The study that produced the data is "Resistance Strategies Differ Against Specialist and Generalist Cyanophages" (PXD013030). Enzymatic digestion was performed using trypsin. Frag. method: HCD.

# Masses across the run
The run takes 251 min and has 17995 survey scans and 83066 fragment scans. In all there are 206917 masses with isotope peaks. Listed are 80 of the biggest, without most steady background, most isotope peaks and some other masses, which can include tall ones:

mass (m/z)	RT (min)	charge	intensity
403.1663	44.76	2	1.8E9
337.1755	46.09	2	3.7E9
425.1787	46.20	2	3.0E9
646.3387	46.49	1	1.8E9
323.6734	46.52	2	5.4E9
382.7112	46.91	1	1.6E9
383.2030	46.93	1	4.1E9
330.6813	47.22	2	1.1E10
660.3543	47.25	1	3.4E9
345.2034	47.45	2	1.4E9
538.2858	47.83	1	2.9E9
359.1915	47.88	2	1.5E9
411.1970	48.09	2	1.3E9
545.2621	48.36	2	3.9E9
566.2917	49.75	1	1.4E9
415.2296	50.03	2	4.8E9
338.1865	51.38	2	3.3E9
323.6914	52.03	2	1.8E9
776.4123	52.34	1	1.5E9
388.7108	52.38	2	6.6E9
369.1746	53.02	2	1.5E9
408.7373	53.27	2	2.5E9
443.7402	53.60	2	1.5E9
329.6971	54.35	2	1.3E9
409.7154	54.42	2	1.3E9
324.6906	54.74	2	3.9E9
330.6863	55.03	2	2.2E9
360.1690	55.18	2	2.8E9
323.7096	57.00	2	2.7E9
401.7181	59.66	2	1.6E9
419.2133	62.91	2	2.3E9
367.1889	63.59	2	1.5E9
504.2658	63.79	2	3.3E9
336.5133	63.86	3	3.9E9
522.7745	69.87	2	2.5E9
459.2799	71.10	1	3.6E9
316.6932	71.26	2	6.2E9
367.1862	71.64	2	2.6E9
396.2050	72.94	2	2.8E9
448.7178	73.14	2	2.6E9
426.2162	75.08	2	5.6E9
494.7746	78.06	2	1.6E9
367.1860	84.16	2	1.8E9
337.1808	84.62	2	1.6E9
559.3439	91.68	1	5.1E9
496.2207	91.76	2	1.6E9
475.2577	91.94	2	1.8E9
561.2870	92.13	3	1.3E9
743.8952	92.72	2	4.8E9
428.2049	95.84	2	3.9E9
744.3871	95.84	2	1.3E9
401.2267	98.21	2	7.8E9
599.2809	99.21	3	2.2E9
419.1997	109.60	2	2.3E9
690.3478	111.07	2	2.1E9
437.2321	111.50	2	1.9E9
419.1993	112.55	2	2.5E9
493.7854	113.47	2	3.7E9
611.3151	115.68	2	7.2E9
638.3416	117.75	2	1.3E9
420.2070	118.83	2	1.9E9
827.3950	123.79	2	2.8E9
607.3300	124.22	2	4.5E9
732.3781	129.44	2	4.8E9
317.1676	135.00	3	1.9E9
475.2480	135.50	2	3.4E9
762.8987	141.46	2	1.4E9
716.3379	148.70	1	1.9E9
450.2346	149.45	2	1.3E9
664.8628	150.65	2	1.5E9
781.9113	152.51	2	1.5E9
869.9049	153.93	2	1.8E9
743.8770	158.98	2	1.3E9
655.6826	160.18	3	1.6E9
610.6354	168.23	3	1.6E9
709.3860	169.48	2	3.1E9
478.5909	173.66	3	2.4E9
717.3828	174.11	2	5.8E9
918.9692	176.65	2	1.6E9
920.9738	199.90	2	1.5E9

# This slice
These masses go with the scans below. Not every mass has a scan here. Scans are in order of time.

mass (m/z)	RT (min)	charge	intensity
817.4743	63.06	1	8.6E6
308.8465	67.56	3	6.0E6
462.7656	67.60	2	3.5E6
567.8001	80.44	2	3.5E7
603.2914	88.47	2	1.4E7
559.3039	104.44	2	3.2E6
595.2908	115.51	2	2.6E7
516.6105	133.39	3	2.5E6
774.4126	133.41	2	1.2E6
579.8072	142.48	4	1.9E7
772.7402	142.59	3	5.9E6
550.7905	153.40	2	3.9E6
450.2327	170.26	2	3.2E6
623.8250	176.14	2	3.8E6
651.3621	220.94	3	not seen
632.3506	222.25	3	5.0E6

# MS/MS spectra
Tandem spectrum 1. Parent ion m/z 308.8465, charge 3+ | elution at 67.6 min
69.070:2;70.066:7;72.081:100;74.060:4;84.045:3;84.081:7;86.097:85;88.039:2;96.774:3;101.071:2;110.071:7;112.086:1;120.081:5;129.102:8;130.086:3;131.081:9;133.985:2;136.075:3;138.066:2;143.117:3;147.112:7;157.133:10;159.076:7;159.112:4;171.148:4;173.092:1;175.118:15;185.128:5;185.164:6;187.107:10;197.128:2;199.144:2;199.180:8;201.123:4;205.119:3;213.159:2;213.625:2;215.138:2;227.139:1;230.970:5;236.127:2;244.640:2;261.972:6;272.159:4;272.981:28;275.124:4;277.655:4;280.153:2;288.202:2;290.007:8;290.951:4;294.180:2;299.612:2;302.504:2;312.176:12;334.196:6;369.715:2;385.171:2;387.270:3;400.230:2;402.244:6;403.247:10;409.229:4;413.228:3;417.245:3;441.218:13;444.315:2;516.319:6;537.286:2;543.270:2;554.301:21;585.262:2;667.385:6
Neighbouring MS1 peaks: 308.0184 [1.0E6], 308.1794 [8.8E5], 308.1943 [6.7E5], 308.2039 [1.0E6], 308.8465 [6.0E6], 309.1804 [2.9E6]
Fragment annotation:
immonium V	72.081
immonium L/I	86.097
y4	554.301
y1	175.118
y3	441.218
y2	312.176
b2	187.107
internal AI-CO	157.133
internal SA-CO	131.081
immonium H	110.071
internal SA	159.076
y5	667.385
y5²⁺	334.196
internal AI	185.128
internal SAI	272.159
a2	159.112
y4²⁺	277.655
immonium E-H2O	84.045
y7²⁺	413.228
y6²⁺	369.715
immonium R-NH3	112.086
Putative IDs:
  VSAIIEHR (99%)

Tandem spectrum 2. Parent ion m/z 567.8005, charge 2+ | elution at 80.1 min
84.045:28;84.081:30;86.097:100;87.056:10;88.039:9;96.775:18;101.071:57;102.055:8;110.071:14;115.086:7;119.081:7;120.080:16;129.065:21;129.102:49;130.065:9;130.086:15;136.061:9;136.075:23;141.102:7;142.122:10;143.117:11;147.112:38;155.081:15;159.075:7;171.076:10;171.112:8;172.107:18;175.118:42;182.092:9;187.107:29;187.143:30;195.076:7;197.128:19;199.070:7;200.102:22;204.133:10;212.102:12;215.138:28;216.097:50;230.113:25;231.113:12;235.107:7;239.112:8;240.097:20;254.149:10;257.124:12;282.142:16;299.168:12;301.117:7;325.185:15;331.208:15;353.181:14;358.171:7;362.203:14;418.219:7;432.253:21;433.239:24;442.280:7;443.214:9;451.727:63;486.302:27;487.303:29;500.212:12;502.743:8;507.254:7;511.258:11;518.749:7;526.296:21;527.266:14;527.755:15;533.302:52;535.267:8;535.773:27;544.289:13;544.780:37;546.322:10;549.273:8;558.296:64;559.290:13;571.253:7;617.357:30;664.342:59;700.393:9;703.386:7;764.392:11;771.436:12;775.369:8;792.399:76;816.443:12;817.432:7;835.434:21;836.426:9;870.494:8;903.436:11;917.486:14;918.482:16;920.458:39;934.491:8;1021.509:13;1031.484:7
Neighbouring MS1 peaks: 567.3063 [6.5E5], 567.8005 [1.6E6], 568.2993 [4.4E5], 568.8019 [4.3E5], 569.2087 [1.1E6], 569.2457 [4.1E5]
Fragment annotation:
immonium L/I	86.097
precursor-H2O²⁺	558.296
a1	101.071
y1-H2O	129.102
y1	147.112
immonium K-NH3	84.081
y6	617.357
immonium Q-NH3	84.045
y4	433.239
b2	200.102
y8	835.434
a2	172.107
b3-NH3	282.142
y1-NH3	130.086
b4-NH3	353.181
y3	362.203
b5-NH3	500.212
b3	299.168
y8-CH4SO	771.436
y7	764.392
y5	546.322
y7-CH4SO	700.393
b2-H2O	182.092
y9	934.491
b6-NH3	571.253
y8²⁺	418.219
Putative IDs:
  QAVAM[Oxidation]AIASQK with an M+1 precursor (99%)

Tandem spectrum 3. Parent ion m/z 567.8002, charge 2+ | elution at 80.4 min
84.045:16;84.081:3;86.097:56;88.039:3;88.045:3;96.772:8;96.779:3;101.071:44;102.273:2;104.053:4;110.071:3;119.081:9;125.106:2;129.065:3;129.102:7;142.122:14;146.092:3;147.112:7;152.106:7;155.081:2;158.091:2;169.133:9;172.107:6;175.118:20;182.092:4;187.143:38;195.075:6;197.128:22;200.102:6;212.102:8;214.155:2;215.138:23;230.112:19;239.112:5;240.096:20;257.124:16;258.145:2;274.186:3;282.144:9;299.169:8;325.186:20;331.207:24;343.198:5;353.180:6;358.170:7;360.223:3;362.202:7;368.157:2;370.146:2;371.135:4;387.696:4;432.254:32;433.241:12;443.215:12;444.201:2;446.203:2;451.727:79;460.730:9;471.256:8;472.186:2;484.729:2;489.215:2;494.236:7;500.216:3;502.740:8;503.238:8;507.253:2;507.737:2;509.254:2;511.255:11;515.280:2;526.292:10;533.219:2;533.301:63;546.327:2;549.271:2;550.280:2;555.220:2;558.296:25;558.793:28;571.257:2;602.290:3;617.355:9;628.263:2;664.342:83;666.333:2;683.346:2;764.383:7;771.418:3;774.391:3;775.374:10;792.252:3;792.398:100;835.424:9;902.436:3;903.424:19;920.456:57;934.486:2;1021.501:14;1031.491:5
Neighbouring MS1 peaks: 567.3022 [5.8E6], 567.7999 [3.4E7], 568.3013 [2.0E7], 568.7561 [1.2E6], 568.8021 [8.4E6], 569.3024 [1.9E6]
Fragment annotation:
immonium L/I	86.097
a1	101.071
precursor-NH3²⁺	558.793
precursor-H2O²⁺	558.296
immonium Q-NH3	84.045
y4	433.241
y6	617.355
y8	835.424
b3-NH3	282.144
b3	299.169
y1	147.112
y3	362.202
y7	764.383
y1-H2O	129.102
b4-NH3	353.180
a2	172.107
b2	200.102
internal AIAS	343.198
b2-H2O	182.092
immonium M	104.053
b5-NH3	500.216
immonium K-NH3	84.081
y9	934.486
y5	546.327
b6-NH3	571.257
y2-NH3	258.145
b7-H2O	683.346
Putative IDs:
  QAVAM[Oxidation]AIASQK with an M+1 precursor (90%)

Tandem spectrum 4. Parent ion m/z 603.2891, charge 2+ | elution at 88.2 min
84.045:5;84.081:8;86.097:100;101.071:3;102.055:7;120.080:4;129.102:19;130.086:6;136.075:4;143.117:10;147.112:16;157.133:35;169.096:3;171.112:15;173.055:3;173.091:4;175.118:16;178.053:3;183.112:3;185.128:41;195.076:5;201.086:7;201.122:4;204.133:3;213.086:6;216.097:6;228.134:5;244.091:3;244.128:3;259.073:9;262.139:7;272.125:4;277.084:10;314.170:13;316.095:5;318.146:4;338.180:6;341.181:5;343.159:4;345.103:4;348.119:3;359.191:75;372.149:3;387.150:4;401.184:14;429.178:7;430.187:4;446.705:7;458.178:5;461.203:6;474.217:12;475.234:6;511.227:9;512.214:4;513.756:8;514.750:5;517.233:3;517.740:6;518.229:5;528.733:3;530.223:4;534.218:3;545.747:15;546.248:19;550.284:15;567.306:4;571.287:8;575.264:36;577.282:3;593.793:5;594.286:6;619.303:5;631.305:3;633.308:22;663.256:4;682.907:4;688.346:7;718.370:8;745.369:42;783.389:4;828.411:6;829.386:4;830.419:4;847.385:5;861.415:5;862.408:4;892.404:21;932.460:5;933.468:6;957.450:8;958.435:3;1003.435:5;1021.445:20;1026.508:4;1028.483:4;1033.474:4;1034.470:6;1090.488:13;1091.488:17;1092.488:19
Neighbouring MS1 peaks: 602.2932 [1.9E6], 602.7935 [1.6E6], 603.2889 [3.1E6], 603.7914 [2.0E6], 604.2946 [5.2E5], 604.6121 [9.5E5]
Fragment annotation:
immonium L/I	86.097
y3	359.191
y7	745.369
b2	185.128
y5	575.264
a2	157.133
y8	892.404
y9	1021.445
y10	1092.488
y1-H2O	129.102
y1	147.112
b3	314.170
y4	474.217
internal EM[Oxidation]	277.084
y9²⁺	511.227
internal EM[Oxidation]-H2O	259.073
precursor-CH4SO²⁺	571.287
y9-CH4SO	957.450
immonium K-NH3	84.081
y8²⁺	446.705
y2	262.139
y6	688.346
internal AE	201.086
immonium E	102.055
precursor-H2O²⁺	594.286
y8-CH4SO	828.411
b4	461.203
internal DP	213.086
y1-NH3	130.086
b5	518.229
immonium E-H2O	84.045
b8	847.385
y9-H2O	1003.435
y3-H2O	341.181
y10-CH4SO	1028.483
internal AE-CO	173.091
b8-CH4SO	783.389
internal M[Oxidation]GI	318.146
b6	631.305
y2-H2O	244.128
internal AEM[Oxidation]	348.119
Putative IDs:
  LAEM[Oxidation]GITDPDK (99%)
Likely interfering peptide: IGGDDLGTHYR [z=2] - b2 171.112, y1 175.118, b3 228.134, y2 338.180, b4 343.159, y5 633.308, y7 861.415, y10 1090.488

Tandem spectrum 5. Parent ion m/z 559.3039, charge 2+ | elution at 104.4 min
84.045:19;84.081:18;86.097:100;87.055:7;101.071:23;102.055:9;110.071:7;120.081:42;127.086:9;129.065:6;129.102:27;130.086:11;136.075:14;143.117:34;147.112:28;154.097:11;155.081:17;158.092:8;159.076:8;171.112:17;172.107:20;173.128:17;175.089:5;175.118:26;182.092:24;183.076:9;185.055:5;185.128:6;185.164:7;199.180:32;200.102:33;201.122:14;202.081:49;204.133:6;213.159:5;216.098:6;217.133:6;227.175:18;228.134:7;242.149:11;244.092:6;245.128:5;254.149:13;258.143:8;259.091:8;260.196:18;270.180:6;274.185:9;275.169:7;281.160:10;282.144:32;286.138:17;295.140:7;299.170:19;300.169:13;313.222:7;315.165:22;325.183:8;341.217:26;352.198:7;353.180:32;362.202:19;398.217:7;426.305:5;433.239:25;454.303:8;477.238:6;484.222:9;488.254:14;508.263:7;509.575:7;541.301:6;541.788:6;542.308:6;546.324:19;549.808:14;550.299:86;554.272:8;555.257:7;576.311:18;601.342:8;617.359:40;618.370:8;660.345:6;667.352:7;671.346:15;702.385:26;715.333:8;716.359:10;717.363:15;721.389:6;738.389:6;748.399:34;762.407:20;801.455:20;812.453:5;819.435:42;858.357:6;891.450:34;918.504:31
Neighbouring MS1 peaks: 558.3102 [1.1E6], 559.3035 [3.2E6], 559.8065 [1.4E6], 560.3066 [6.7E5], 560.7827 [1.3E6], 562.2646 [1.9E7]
Fragment annotation:
immonium L/I	86.097
precursor-H2O²⁺	550.299
y8	819.435
y6	617.359
y7	748.399
internal AV-CO	143.117
b2	200.102
b3-NH3	282.144
b4-NH3	353.180
y9	918.504
y1	147.112
y1-H2O	129.102
y4	433.239
b2-H2O	182.092
a1	101.071
a2	172.107
b3	299.170
y5	546.324
immonium Q-NH3	84.045
y3	362.202
immonium K-NH3	84.081
internal AV	171.112
y1-NH3	130.086
internal AVA	242.149
b3-H2O	281.160
b5-NH3	484.222
b2-NH3	183.076
internal AS	159.076
b6-H2O	554.272
y2-NH3	258.143
b4-H2O	352.198
b6-NH3	555.257
b7-H2O	667.352
y2	275.169
b8-H2O	738.389
internal AI	185.128
internal SQ	216.098
Putative IDs:
  QAVAMAIASQK (99%)

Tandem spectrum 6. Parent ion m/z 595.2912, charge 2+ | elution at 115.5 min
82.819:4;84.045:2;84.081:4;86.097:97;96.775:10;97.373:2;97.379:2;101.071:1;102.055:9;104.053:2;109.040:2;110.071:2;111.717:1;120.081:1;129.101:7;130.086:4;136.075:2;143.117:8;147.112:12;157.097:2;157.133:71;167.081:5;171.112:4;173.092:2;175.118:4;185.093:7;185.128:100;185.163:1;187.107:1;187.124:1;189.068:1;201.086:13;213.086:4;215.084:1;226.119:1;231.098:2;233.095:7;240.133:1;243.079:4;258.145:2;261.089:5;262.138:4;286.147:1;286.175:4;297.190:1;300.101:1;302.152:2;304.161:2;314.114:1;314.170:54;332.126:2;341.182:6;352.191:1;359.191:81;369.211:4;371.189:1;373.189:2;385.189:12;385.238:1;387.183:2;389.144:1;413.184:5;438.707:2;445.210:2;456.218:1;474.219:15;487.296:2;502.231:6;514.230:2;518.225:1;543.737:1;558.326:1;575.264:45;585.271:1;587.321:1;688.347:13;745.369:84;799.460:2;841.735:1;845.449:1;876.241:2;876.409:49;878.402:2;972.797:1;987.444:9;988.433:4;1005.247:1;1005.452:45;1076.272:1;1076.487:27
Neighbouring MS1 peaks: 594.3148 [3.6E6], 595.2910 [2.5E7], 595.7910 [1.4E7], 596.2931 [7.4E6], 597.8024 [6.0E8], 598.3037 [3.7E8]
Relative to scan 4, this peptide measures about 16.00 Da lighter. The peaks in common include scan 4's b3, y1, y2, y3, y4, y5, y6 and y7. Moved by the same mass, divided by the ion's charge: that scan's b4 to 445.210, b5 to 502.231, y8 to 876.409, y8²⁺ to 438.707, y9 to 1005.452.
Fragment annotation:
b2	185.128
immonium L/I	86.097
y7	745.369
y3	359.191
a2	157.133
b3	314.170
y8	876.409
y5	575.264
y9	1005.452
y10	1076.487
y4	474.219
internal AE	201.086
y6	688.347
y1	147.112
y9-H2O	987.444
immonium E	102.055
internal GI-CO	143.117
internal EM-CO	233.095
internal DP-CO	185.093
y1-H2O	129.101
y3-H2O	341.182
b5	502.231
internal EM	261.089
y2	262.138
internal GI	171.112
internal DP	213.086
immonium K-NH3	84.081
internal EM-H2O	243.079
a3	286.175
y1-NH3	130.086
y9-NH3	988.433
internal AEM	332.126
b4	445.210
immonium M	104.053
internal GITD	387.183
internal MGI	302.152
y8²⁺	438.707
y7²⁺	373.189
immonium E-H2O	84.045
internal AE-CO	173.092
internal AEMG	389.144
internal AEM-H2O	314.114
internal MG	189.068
Putative IDs:
  LAEMGITDPDK (99%)

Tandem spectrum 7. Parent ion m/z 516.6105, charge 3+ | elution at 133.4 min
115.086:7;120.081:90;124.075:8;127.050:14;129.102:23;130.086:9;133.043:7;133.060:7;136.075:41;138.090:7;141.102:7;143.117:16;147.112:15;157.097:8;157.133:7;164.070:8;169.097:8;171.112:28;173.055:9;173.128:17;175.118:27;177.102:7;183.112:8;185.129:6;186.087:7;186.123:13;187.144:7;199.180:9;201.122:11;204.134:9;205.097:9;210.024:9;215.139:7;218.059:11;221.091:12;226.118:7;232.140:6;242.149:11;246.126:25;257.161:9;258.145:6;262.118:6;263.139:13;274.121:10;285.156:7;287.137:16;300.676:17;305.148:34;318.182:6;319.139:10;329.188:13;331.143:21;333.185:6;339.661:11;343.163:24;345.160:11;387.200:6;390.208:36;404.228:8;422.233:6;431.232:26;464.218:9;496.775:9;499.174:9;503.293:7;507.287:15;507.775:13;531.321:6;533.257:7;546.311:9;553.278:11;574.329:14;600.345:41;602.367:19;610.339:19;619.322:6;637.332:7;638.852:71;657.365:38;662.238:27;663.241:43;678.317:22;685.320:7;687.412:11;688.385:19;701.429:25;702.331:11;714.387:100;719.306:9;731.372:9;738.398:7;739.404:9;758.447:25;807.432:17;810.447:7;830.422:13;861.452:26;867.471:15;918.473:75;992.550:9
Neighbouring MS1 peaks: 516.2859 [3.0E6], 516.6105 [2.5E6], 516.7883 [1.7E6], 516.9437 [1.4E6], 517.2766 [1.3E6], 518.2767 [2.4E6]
Fragment annotation:
immonium F	120.081
y12²⁺	638.852
y1-H2O	129.102
y13²⁺	688.385
y11²⁺	610.339
y7	807.432
y1	147.112
y8²⁺	496.775
y8	992.550
b2	173.055
y1-NH3	130.086
y2-H2O	257.161
y9²⁺	546.311
y3-H2O	404.228
y5	637.332
y2²⁺	138.090
y2-NH3	258.145
y3	422.233
y5-H2O	619.322
Putative IDs:
  GDVGGAVK[Carbamidomethyl]AVQSFQK (90%)

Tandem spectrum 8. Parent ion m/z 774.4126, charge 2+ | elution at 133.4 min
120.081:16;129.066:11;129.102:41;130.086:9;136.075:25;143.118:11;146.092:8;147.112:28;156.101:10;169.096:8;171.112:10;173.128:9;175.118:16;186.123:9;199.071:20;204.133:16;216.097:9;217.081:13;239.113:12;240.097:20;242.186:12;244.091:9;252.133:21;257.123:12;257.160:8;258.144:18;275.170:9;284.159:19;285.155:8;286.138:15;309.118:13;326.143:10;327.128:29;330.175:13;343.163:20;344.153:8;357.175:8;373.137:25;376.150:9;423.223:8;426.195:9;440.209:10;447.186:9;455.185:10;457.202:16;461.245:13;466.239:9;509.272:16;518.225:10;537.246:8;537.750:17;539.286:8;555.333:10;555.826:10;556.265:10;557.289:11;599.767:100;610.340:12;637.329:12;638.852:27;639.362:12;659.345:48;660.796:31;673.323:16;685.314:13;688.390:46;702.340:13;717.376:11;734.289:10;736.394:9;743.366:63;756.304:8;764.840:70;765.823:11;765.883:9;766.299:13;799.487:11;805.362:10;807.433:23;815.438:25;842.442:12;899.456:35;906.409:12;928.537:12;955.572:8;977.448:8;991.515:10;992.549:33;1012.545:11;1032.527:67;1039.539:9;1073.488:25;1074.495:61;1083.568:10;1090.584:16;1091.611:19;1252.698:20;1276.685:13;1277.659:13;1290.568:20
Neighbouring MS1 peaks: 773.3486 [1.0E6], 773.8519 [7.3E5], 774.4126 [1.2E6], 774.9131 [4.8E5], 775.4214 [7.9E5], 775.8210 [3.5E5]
Same neutral mass as scan 7, in a different charge state and at about the same time. Shared peaks include that scan's y1, y5, y7, y8, y11²⁺, y12²⁺ and y13²⁺.
Fragment annotation:
y13²⁺	688.390
y1-H2O	129.102
y8	992.549
y1	147.112
y12²⁺	638.852
y7	807.433
y9	1091.611
y2-NH3	258.144
y4	509.272
b6	457.202
immonium F	120.081
y12	1276.685
y11²⁺	610.340
y5	637.329
b7	556.265
b11	1039.539
y1-NH3	130.086
y6	736.394
y2	275.170
y2-H2O	257.160
Putative IDs:
  GDVGGAVK[Carbamidomethyl]AVQSFQK (90%)

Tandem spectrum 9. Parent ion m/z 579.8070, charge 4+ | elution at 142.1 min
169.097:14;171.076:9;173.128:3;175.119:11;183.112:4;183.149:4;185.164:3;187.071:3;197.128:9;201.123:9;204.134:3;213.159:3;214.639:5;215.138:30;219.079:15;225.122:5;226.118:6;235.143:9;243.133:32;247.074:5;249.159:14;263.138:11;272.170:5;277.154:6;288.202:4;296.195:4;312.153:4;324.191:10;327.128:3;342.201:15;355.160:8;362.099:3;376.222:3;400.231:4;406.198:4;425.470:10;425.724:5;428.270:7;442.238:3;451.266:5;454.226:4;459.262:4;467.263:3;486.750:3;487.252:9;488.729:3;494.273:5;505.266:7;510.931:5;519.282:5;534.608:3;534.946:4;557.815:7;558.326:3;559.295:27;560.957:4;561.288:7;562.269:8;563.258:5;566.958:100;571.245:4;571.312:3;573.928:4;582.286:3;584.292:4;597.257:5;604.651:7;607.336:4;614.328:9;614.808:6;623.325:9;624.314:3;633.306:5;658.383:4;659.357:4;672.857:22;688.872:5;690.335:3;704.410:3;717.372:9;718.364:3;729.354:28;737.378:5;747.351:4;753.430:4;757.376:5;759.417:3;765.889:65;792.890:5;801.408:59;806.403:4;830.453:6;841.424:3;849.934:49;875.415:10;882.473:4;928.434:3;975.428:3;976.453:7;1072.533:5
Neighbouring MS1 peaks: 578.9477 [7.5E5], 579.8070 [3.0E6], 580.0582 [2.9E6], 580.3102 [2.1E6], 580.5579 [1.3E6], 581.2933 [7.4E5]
Fragment annotation:
y16³⁺	566.958
y14²⁺	765.889
y15²⁺	801.408
y16²⁺	849.934
b2	243.133
a2	215.138
y10²⁺	559.295
y12²⁺	672.857
b3	342.201
internal YL-CO	249.159
internal PA	169.097
y1	175.119
internal VY	263.138
b3-H2O	324.191
y11²⁺	623.325
b13²⁺	717.372
internal VY-CO	235.143
b4-H2O	487.252
internal PAGE	355.160
b4	505.266
y17³⁺	604.651
y3	428.270
y11-NH3²⁺	614.808
internal YL	277.154
internal QP	226.118
y14-NH3²⁺	757.376
b2-H2O	225.122
y13²⁺	737.378
y3²⁺	214.639
y2	272.170
y15-NH3²⁺	792.890
y14³⁺	510.931
y15³⁺ M+1	534.946
internal EVQP	454.226
internal LV	213.159
internal LVY	376.222
internal LV-CO	185.164
y8²⁺	442.238
y16-NH3²⁺	841.424
internal GE	187.071
y15³⁺	534.608
internal PAGEVQ	582.286
Putative IDs:
  ELVYLPAGEVQPHGVSPDRPR (99%)

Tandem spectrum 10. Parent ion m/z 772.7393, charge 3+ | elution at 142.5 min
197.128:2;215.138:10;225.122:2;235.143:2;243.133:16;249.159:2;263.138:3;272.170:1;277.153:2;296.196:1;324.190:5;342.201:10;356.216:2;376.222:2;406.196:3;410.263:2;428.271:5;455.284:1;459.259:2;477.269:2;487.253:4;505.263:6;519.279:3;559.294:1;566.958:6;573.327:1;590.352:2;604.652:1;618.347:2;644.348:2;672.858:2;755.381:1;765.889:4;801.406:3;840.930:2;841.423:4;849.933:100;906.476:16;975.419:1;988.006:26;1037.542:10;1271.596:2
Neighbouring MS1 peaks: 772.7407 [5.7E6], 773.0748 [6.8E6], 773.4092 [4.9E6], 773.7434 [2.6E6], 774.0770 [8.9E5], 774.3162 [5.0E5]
The same neutral mass as scan 9, at another charge and at about the same time. Shared peaks include that scan's b4, y2, y3, y10²⁺, y12²⁺, y14²⁺, y15²⁺ and y16²⁺.
Fragment annotation:
y16²⁺	849.933
y18²⁺	988.006
b2	243.133
y17²⁺	906.476
a2	215.138
b3	342.201
y19²⁺	1037.542
b4	505.263
b3-H2O	324.190
y3	428.271
y16-NH3²⁺	841.423
b4-H2O	487.253
y14²⁺	765.889
internal VY	263.138
y15²⁺	801.406
y12²⁺	672.858
internal LVY	376.222
b5	618.347
a4	477.269
b2-H2O	225.122
y3-H2O	410.263
a5	590.352
internal VY-CO	235.143
y16-H2O²⁺	840.930
internal YL	277.153
internal YL-CO	249.159
y10²⁺	559.294
y2	272.170
Putative IDs:
  ELVYLPAGEVQPHGVSPDRPR (99%)

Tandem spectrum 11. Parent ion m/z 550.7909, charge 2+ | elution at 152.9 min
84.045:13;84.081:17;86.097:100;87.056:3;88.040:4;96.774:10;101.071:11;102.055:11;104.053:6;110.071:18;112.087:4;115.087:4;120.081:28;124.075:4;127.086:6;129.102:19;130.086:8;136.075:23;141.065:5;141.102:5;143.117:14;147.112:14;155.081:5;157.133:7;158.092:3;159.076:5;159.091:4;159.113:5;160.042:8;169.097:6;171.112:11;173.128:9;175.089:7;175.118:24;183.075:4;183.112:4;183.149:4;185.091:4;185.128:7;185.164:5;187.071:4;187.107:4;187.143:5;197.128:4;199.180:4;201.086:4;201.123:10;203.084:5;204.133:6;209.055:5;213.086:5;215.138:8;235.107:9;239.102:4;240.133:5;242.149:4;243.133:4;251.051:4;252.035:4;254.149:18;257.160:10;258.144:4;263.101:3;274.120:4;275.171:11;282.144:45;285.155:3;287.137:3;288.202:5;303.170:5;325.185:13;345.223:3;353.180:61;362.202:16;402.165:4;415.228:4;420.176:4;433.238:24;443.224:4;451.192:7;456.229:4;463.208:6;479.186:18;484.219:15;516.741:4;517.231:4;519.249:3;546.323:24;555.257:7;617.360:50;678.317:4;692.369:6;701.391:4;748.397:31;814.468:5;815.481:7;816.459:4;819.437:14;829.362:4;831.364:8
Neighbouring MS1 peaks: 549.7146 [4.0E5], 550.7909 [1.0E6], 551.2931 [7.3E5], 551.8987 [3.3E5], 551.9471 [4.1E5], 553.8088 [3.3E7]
Against scan 5, the neutral mass is about 17.03 Da lighter. Recurring here: scan 5's y1, y2, y3, y4, y5, y6, y7 and y8. Moved by the same mass: that scan's b2 to 183.075, b3 to 282.144.
Fragment annotation:
immonium L/I	86.097
b4	353.180
y6	617.360
b3	282.144
y7	748.397
y4	433.238
y5	546.323
y1-H2O	129.102
a3	254.149
immonium K-NH3	84.081
y3	362.202
b5	484.219
y1	147.112
y8	819.437
internal AV-CO	143.117
a1	84.045
a4	325.185
y2	275.171
internal AV	171.112
immonium Q	101.071
y2-H2O	257.160
y1-NH3	130.086
internal AI-CO	157.133
internal AM-CO	175.089
internal AI	185.128
b6	555.257
immonium M	104.053
a2	155.081
internal AS-H2O	141.065
internal AM	203.084
internal AS	159.076
b2	183.075
internal AMA	274.120
y2-NH3	258.144
a5	456.229
internal AVA	242.149
y4-H2O	415.228
Putative IDs:
  [Gln->pyro-Glu]-QAVAMAIASQK (99%)

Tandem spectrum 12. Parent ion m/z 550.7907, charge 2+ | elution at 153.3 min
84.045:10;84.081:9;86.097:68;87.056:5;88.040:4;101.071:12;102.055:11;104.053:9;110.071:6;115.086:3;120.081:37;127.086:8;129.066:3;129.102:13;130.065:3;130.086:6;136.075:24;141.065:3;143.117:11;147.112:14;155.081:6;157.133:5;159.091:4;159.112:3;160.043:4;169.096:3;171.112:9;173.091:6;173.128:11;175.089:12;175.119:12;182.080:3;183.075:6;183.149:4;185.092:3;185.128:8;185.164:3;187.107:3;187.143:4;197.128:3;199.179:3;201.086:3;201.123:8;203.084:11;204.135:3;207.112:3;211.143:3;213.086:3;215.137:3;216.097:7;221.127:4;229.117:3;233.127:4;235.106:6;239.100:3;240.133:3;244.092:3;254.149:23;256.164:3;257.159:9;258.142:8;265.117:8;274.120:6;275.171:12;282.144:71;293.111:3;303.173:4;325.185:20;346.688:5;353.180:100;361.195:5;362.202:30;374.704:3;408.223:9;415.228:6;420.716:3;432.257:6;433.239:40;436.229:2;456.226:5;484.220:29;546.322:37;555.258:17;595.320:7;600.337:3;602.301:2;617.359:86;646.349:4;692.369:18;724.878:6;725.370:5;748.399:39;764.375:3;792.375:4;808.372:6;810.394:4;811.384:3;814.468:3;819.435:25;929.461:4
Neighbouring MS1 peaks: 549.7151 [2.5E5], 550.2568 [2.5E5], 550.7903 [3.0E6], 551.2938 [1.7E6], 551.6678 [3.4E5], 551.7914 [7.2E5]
The same precursor as scan 11 and at about the same time. Shared peaks include that scan's y1, y2, y3, y4, y5, y6, y7 and y8.
Fragment annotation:
b4	353.180
y6	617.359
b3	282.144
immonium L/I	86.097
y4	433.239
y7	748.399
y5	546.322
y3	362.202
b5	484.220
y8	819.435
a3	254.149
a4	325.185
b6	555.258
y1	147.112
y1-H2O	129.102
y2	275.171
internal AM-CO	175.089
immonium Q	101.071
internal AM	203.084
internal AV-CO	143.117
a1	84.045
immonium M	104.053
internal AV	171.112
y2-H2O	257.159
immonium K-NH3	84.081
y2-NH3	258.142
internal AI	185.128
b3-NH3	265.117
internal SQ	216.097
a2	155.081
y4-H2O	415.228
y1-NH3	130.086
b2	183.075
internal AMA	274.120
internal AI-CO	157.133
a5	456.226
y7²⁺	374.704
internal AIA	256.164
y6-NH3	600.337
Putative IDs:
  [Gln->pyro-Glu]-QAVAMAIASQK (99%)

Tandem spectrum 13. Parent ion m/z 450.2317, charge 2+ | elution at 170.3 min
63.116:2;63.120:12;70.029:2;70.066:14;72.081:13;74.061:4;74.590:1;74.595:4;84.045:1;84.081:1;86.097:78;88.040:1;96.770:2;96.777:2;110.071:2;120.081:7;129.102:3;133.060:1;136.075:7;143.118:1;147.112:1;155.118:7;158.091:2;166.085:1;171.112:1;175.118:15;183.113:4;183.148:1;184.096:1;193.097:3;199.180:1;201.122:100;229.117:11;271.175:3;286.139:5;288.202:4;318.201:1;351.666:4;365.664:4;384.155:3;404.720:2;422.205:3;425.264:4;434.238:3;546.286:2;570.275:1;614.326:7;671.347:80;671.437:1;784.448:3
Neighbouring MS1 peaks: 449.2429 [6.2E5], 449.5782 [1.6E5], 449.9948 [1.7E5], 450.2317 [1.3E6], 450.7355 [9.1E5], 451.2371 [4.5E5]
Fragment annotation:
a2	201.122
y5	671.347
immonium L/I	86.097
y1	175.118
b2	229.117
immonium Y	136.075
y4	614.326
b3	286.139
y2	288.202
y2-NH3	271.175
internal GYY	384.155
y3-NH3	434.238
y1-NH3	158.091
internal IG-CO	143.118
a1	88.040
internal IG	171.112
Putative IDs:
  DIGYYLR (75%)

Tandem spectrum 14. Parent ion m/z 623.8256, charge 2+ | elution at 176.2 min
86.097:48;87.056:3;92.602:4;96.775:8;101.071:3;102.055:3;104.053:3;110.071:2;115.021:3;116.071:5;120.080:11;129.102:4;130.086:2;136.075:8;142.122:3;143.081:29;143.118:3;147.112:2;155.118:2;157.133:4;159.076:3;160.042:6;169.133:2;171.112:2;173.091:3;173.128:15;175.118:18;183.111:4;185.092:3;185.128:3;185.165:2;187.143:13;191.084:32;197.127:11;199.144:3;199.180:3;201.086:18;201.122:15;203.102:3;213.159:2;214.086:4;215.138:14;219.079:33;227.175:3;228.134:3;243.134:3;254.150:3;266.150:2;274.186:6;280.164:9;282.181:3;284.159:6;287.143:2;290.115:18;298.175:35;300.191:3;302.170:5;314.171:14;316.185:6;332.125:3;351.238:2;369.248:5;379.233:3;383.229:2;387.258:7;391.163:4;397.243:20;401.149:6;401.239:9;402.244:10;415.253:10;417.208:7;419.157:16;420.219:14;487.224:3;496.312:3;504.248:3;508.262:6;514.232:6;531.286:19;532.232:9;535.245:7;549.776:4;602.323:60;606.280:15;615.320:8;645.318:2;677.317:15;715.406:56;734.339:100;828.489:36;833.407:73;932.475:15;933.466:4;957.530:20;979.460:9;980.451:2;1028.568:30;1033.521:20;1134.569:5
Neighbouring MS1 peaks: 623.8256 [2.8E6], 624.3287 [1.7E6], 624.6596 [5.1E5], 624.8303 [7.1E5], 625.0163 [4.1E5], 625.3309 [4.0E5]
Fragment annotation:
y5	602.323
y6	715.406
immonium L/I	86.097
y7	828.489
b2	219.079
a2	191.084
y9	1028.568
y8	957.530
y4	531.286
y1	175.118
b3	290.115
b4	419.157
internal AEL	314.171
y3	402.244
b4-H2O	401.149
b5-H2O	514.232
y2	274.186
a4	391.163
internal MAE	332.125
immonium Q	101.071
immonium E	102.055
immonium M	104.053
Putative IDs:
  SMAELIAEQVR (90%)
  AM[Oxidation]AELIAEQVR (10%)
More than one peptide fits the precursor and some of the fragments.

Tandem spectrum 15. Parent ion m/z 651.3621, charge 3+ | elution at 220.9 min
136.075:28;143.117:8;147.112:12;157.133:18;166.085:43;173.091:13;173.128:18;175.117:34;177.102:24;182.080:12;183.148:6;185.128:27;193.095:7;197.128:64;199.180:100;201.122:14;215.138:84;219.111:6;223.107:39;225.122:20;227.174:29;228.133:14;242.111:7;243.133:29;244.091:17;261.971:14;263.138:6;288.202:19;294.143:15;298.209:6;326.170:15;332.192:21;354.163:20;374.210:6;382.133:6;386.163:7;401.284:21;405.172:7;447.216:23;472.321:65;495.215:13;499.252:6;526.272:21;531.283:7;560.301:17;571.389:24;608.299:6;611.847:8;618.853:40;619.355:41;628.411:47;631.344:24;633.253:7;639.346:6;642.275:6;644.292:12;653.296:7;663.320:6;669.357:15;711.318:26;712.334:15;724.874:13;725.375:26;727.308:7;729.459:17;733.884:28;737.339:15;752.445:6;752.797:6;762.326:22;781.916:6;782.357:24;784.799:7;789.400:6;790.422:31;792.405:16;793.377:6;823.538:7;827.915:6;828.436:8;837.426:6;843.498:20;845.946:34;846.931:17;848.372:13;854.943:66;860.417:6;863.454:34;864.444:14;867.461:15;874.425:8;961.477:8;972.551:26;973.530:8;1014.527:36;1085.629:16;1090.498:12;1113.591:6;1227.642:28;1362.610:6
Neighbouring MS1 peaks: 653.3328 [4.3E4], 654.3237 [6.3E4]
Fragment annotation:
a2	199.180
y15-NH3²⁺	854.943
y8	1014.527
y15²⁺	863.454
b2	227.174
y10	1227.642
y4	526.272
y3	332.192
y13²⁺	792.405
y7	867.461
y1	147.112
internal AADQ	386.163
y6	752.445
b3	298.209
y14²⁺	827.915
y5	639.346
y9	1113.591
y8-NH3²⁺	499.252
Putative IDs:
  LIAADQLNVFDLLH[Carbamidomethyl]ANK (90%)

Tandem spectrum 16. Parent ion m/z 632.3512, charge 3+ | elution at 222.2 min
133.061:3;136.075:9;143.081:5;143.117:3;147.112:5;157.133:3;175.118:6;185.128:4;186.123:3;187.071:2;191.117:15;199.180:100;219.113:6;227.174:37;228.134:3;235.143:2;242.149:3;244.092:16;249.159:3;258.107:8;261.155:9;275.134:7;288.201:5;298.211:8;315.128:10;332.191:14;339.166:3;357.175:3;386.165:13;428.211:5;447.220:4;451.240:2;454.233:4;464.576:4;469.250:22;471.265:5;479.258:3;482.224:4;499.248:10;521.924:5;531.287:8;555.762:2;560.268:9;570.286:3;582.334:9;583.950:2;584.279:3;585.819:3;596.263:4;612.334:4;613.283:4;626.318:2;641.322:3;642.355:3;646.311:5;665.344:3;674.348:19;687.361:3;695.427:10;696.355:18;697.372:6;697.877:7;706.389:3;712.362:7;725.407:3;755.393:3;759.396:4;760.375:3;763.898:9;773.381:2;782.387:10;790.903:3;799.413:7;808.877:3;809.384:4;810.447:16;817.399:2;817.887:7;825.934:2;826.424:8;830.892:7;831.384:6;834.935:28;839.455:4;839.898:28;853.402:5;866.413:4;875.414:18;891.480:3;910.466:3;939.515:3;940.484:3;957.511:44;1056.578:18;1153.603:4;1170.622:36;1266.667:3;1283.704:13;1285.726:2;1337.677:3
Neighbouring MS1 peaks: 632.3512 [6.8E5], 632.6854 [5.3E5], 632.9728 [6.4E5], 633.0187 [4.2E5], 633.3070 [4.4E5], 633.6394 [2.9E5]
Against scan 15, the neutral mass is about 57.03 Da lighter. Recurring here: that scan's b2, b3, y1 and y3. Moved by the same mass: that scan's y4 to 469.250, y7 to 810.447, y8 to 957.511, y9 to 1056.578, y10 to 1170.622.
Fragment annotation:
a2	199.180
y8	957.511
b2	227.174
y10	1170.622
y15²⁺	834.935
y4	469.250
y9	1056.578
y7	810.447
internal DQ	244.092
y3	332.191
y11	1283.704
internal AADQ	386.165
internal ADQ	315.128
y2	261.155
y13²⁺	763.898
y5	582.334
b3	298.211
y15-NH3²⁺	826.424
internal AAD	258.107
y14²⁺	799.413
y12-NH3²⁺	697.877
y1	147.112
internal AA	143.081
internal ADQL	428.211
y10-NH3	1153.603
internal IA	185.128
b6	612.334
b8	839.455
internal IA-CO	157.133
y8²⁺	479.258
internal DQL	357.175
y8-NH3	940.484
y11-NH3	1266.667
y14-NH3²⁺	790.903
y12²⁺	706.389
y11²⁺	642.355
internal LN	228.134
internal QL	242.149
y10²⁺	585.819
y16²⁺	891.480
y15-H2O²⁺	825.934
internal AD	187.071
y4-H2O	451.240
Putative IDs:
  LIAADQLNVFDLLHANK (99%)

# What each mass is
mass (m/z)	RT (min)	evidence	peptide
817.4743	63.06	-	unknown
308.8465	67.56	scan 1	VSAIIEHR
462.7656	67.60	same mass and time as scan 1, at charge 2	VSAIIEHR
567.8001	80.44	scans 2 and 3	QAVAM[Oxidation]AIASQK with an M+1 precursor
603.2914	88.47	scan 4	LAEM[Oxidation]GITDPDK
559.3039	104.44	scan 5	QAVAMAIASQK
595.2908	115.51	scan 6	LAEMGITDPDK
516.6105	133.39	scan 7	GDVGGAVK[Carbamidomethyl]AVQSFQK
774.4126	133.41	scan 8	GDVGGAVK[Carbamidomethyl]AVQSFQK
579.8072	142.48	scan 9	ELVYLPAGEVQPHGVSPDRPR
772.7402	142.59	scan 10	ELVYLPAGEVQPHGVSPDRPR
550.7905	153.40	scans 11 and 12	[Gln->pyro-Glu]-QAVAMAIASQK
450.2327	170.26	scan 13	DIGYYLR (uncertain)
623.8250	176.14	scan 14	SMAELIAEQVR
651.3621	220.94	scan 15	LIAADQLNVFDLLH[Carbamidomethyl]ANK
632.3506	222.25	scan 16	LIAADQLNVFDLLHANK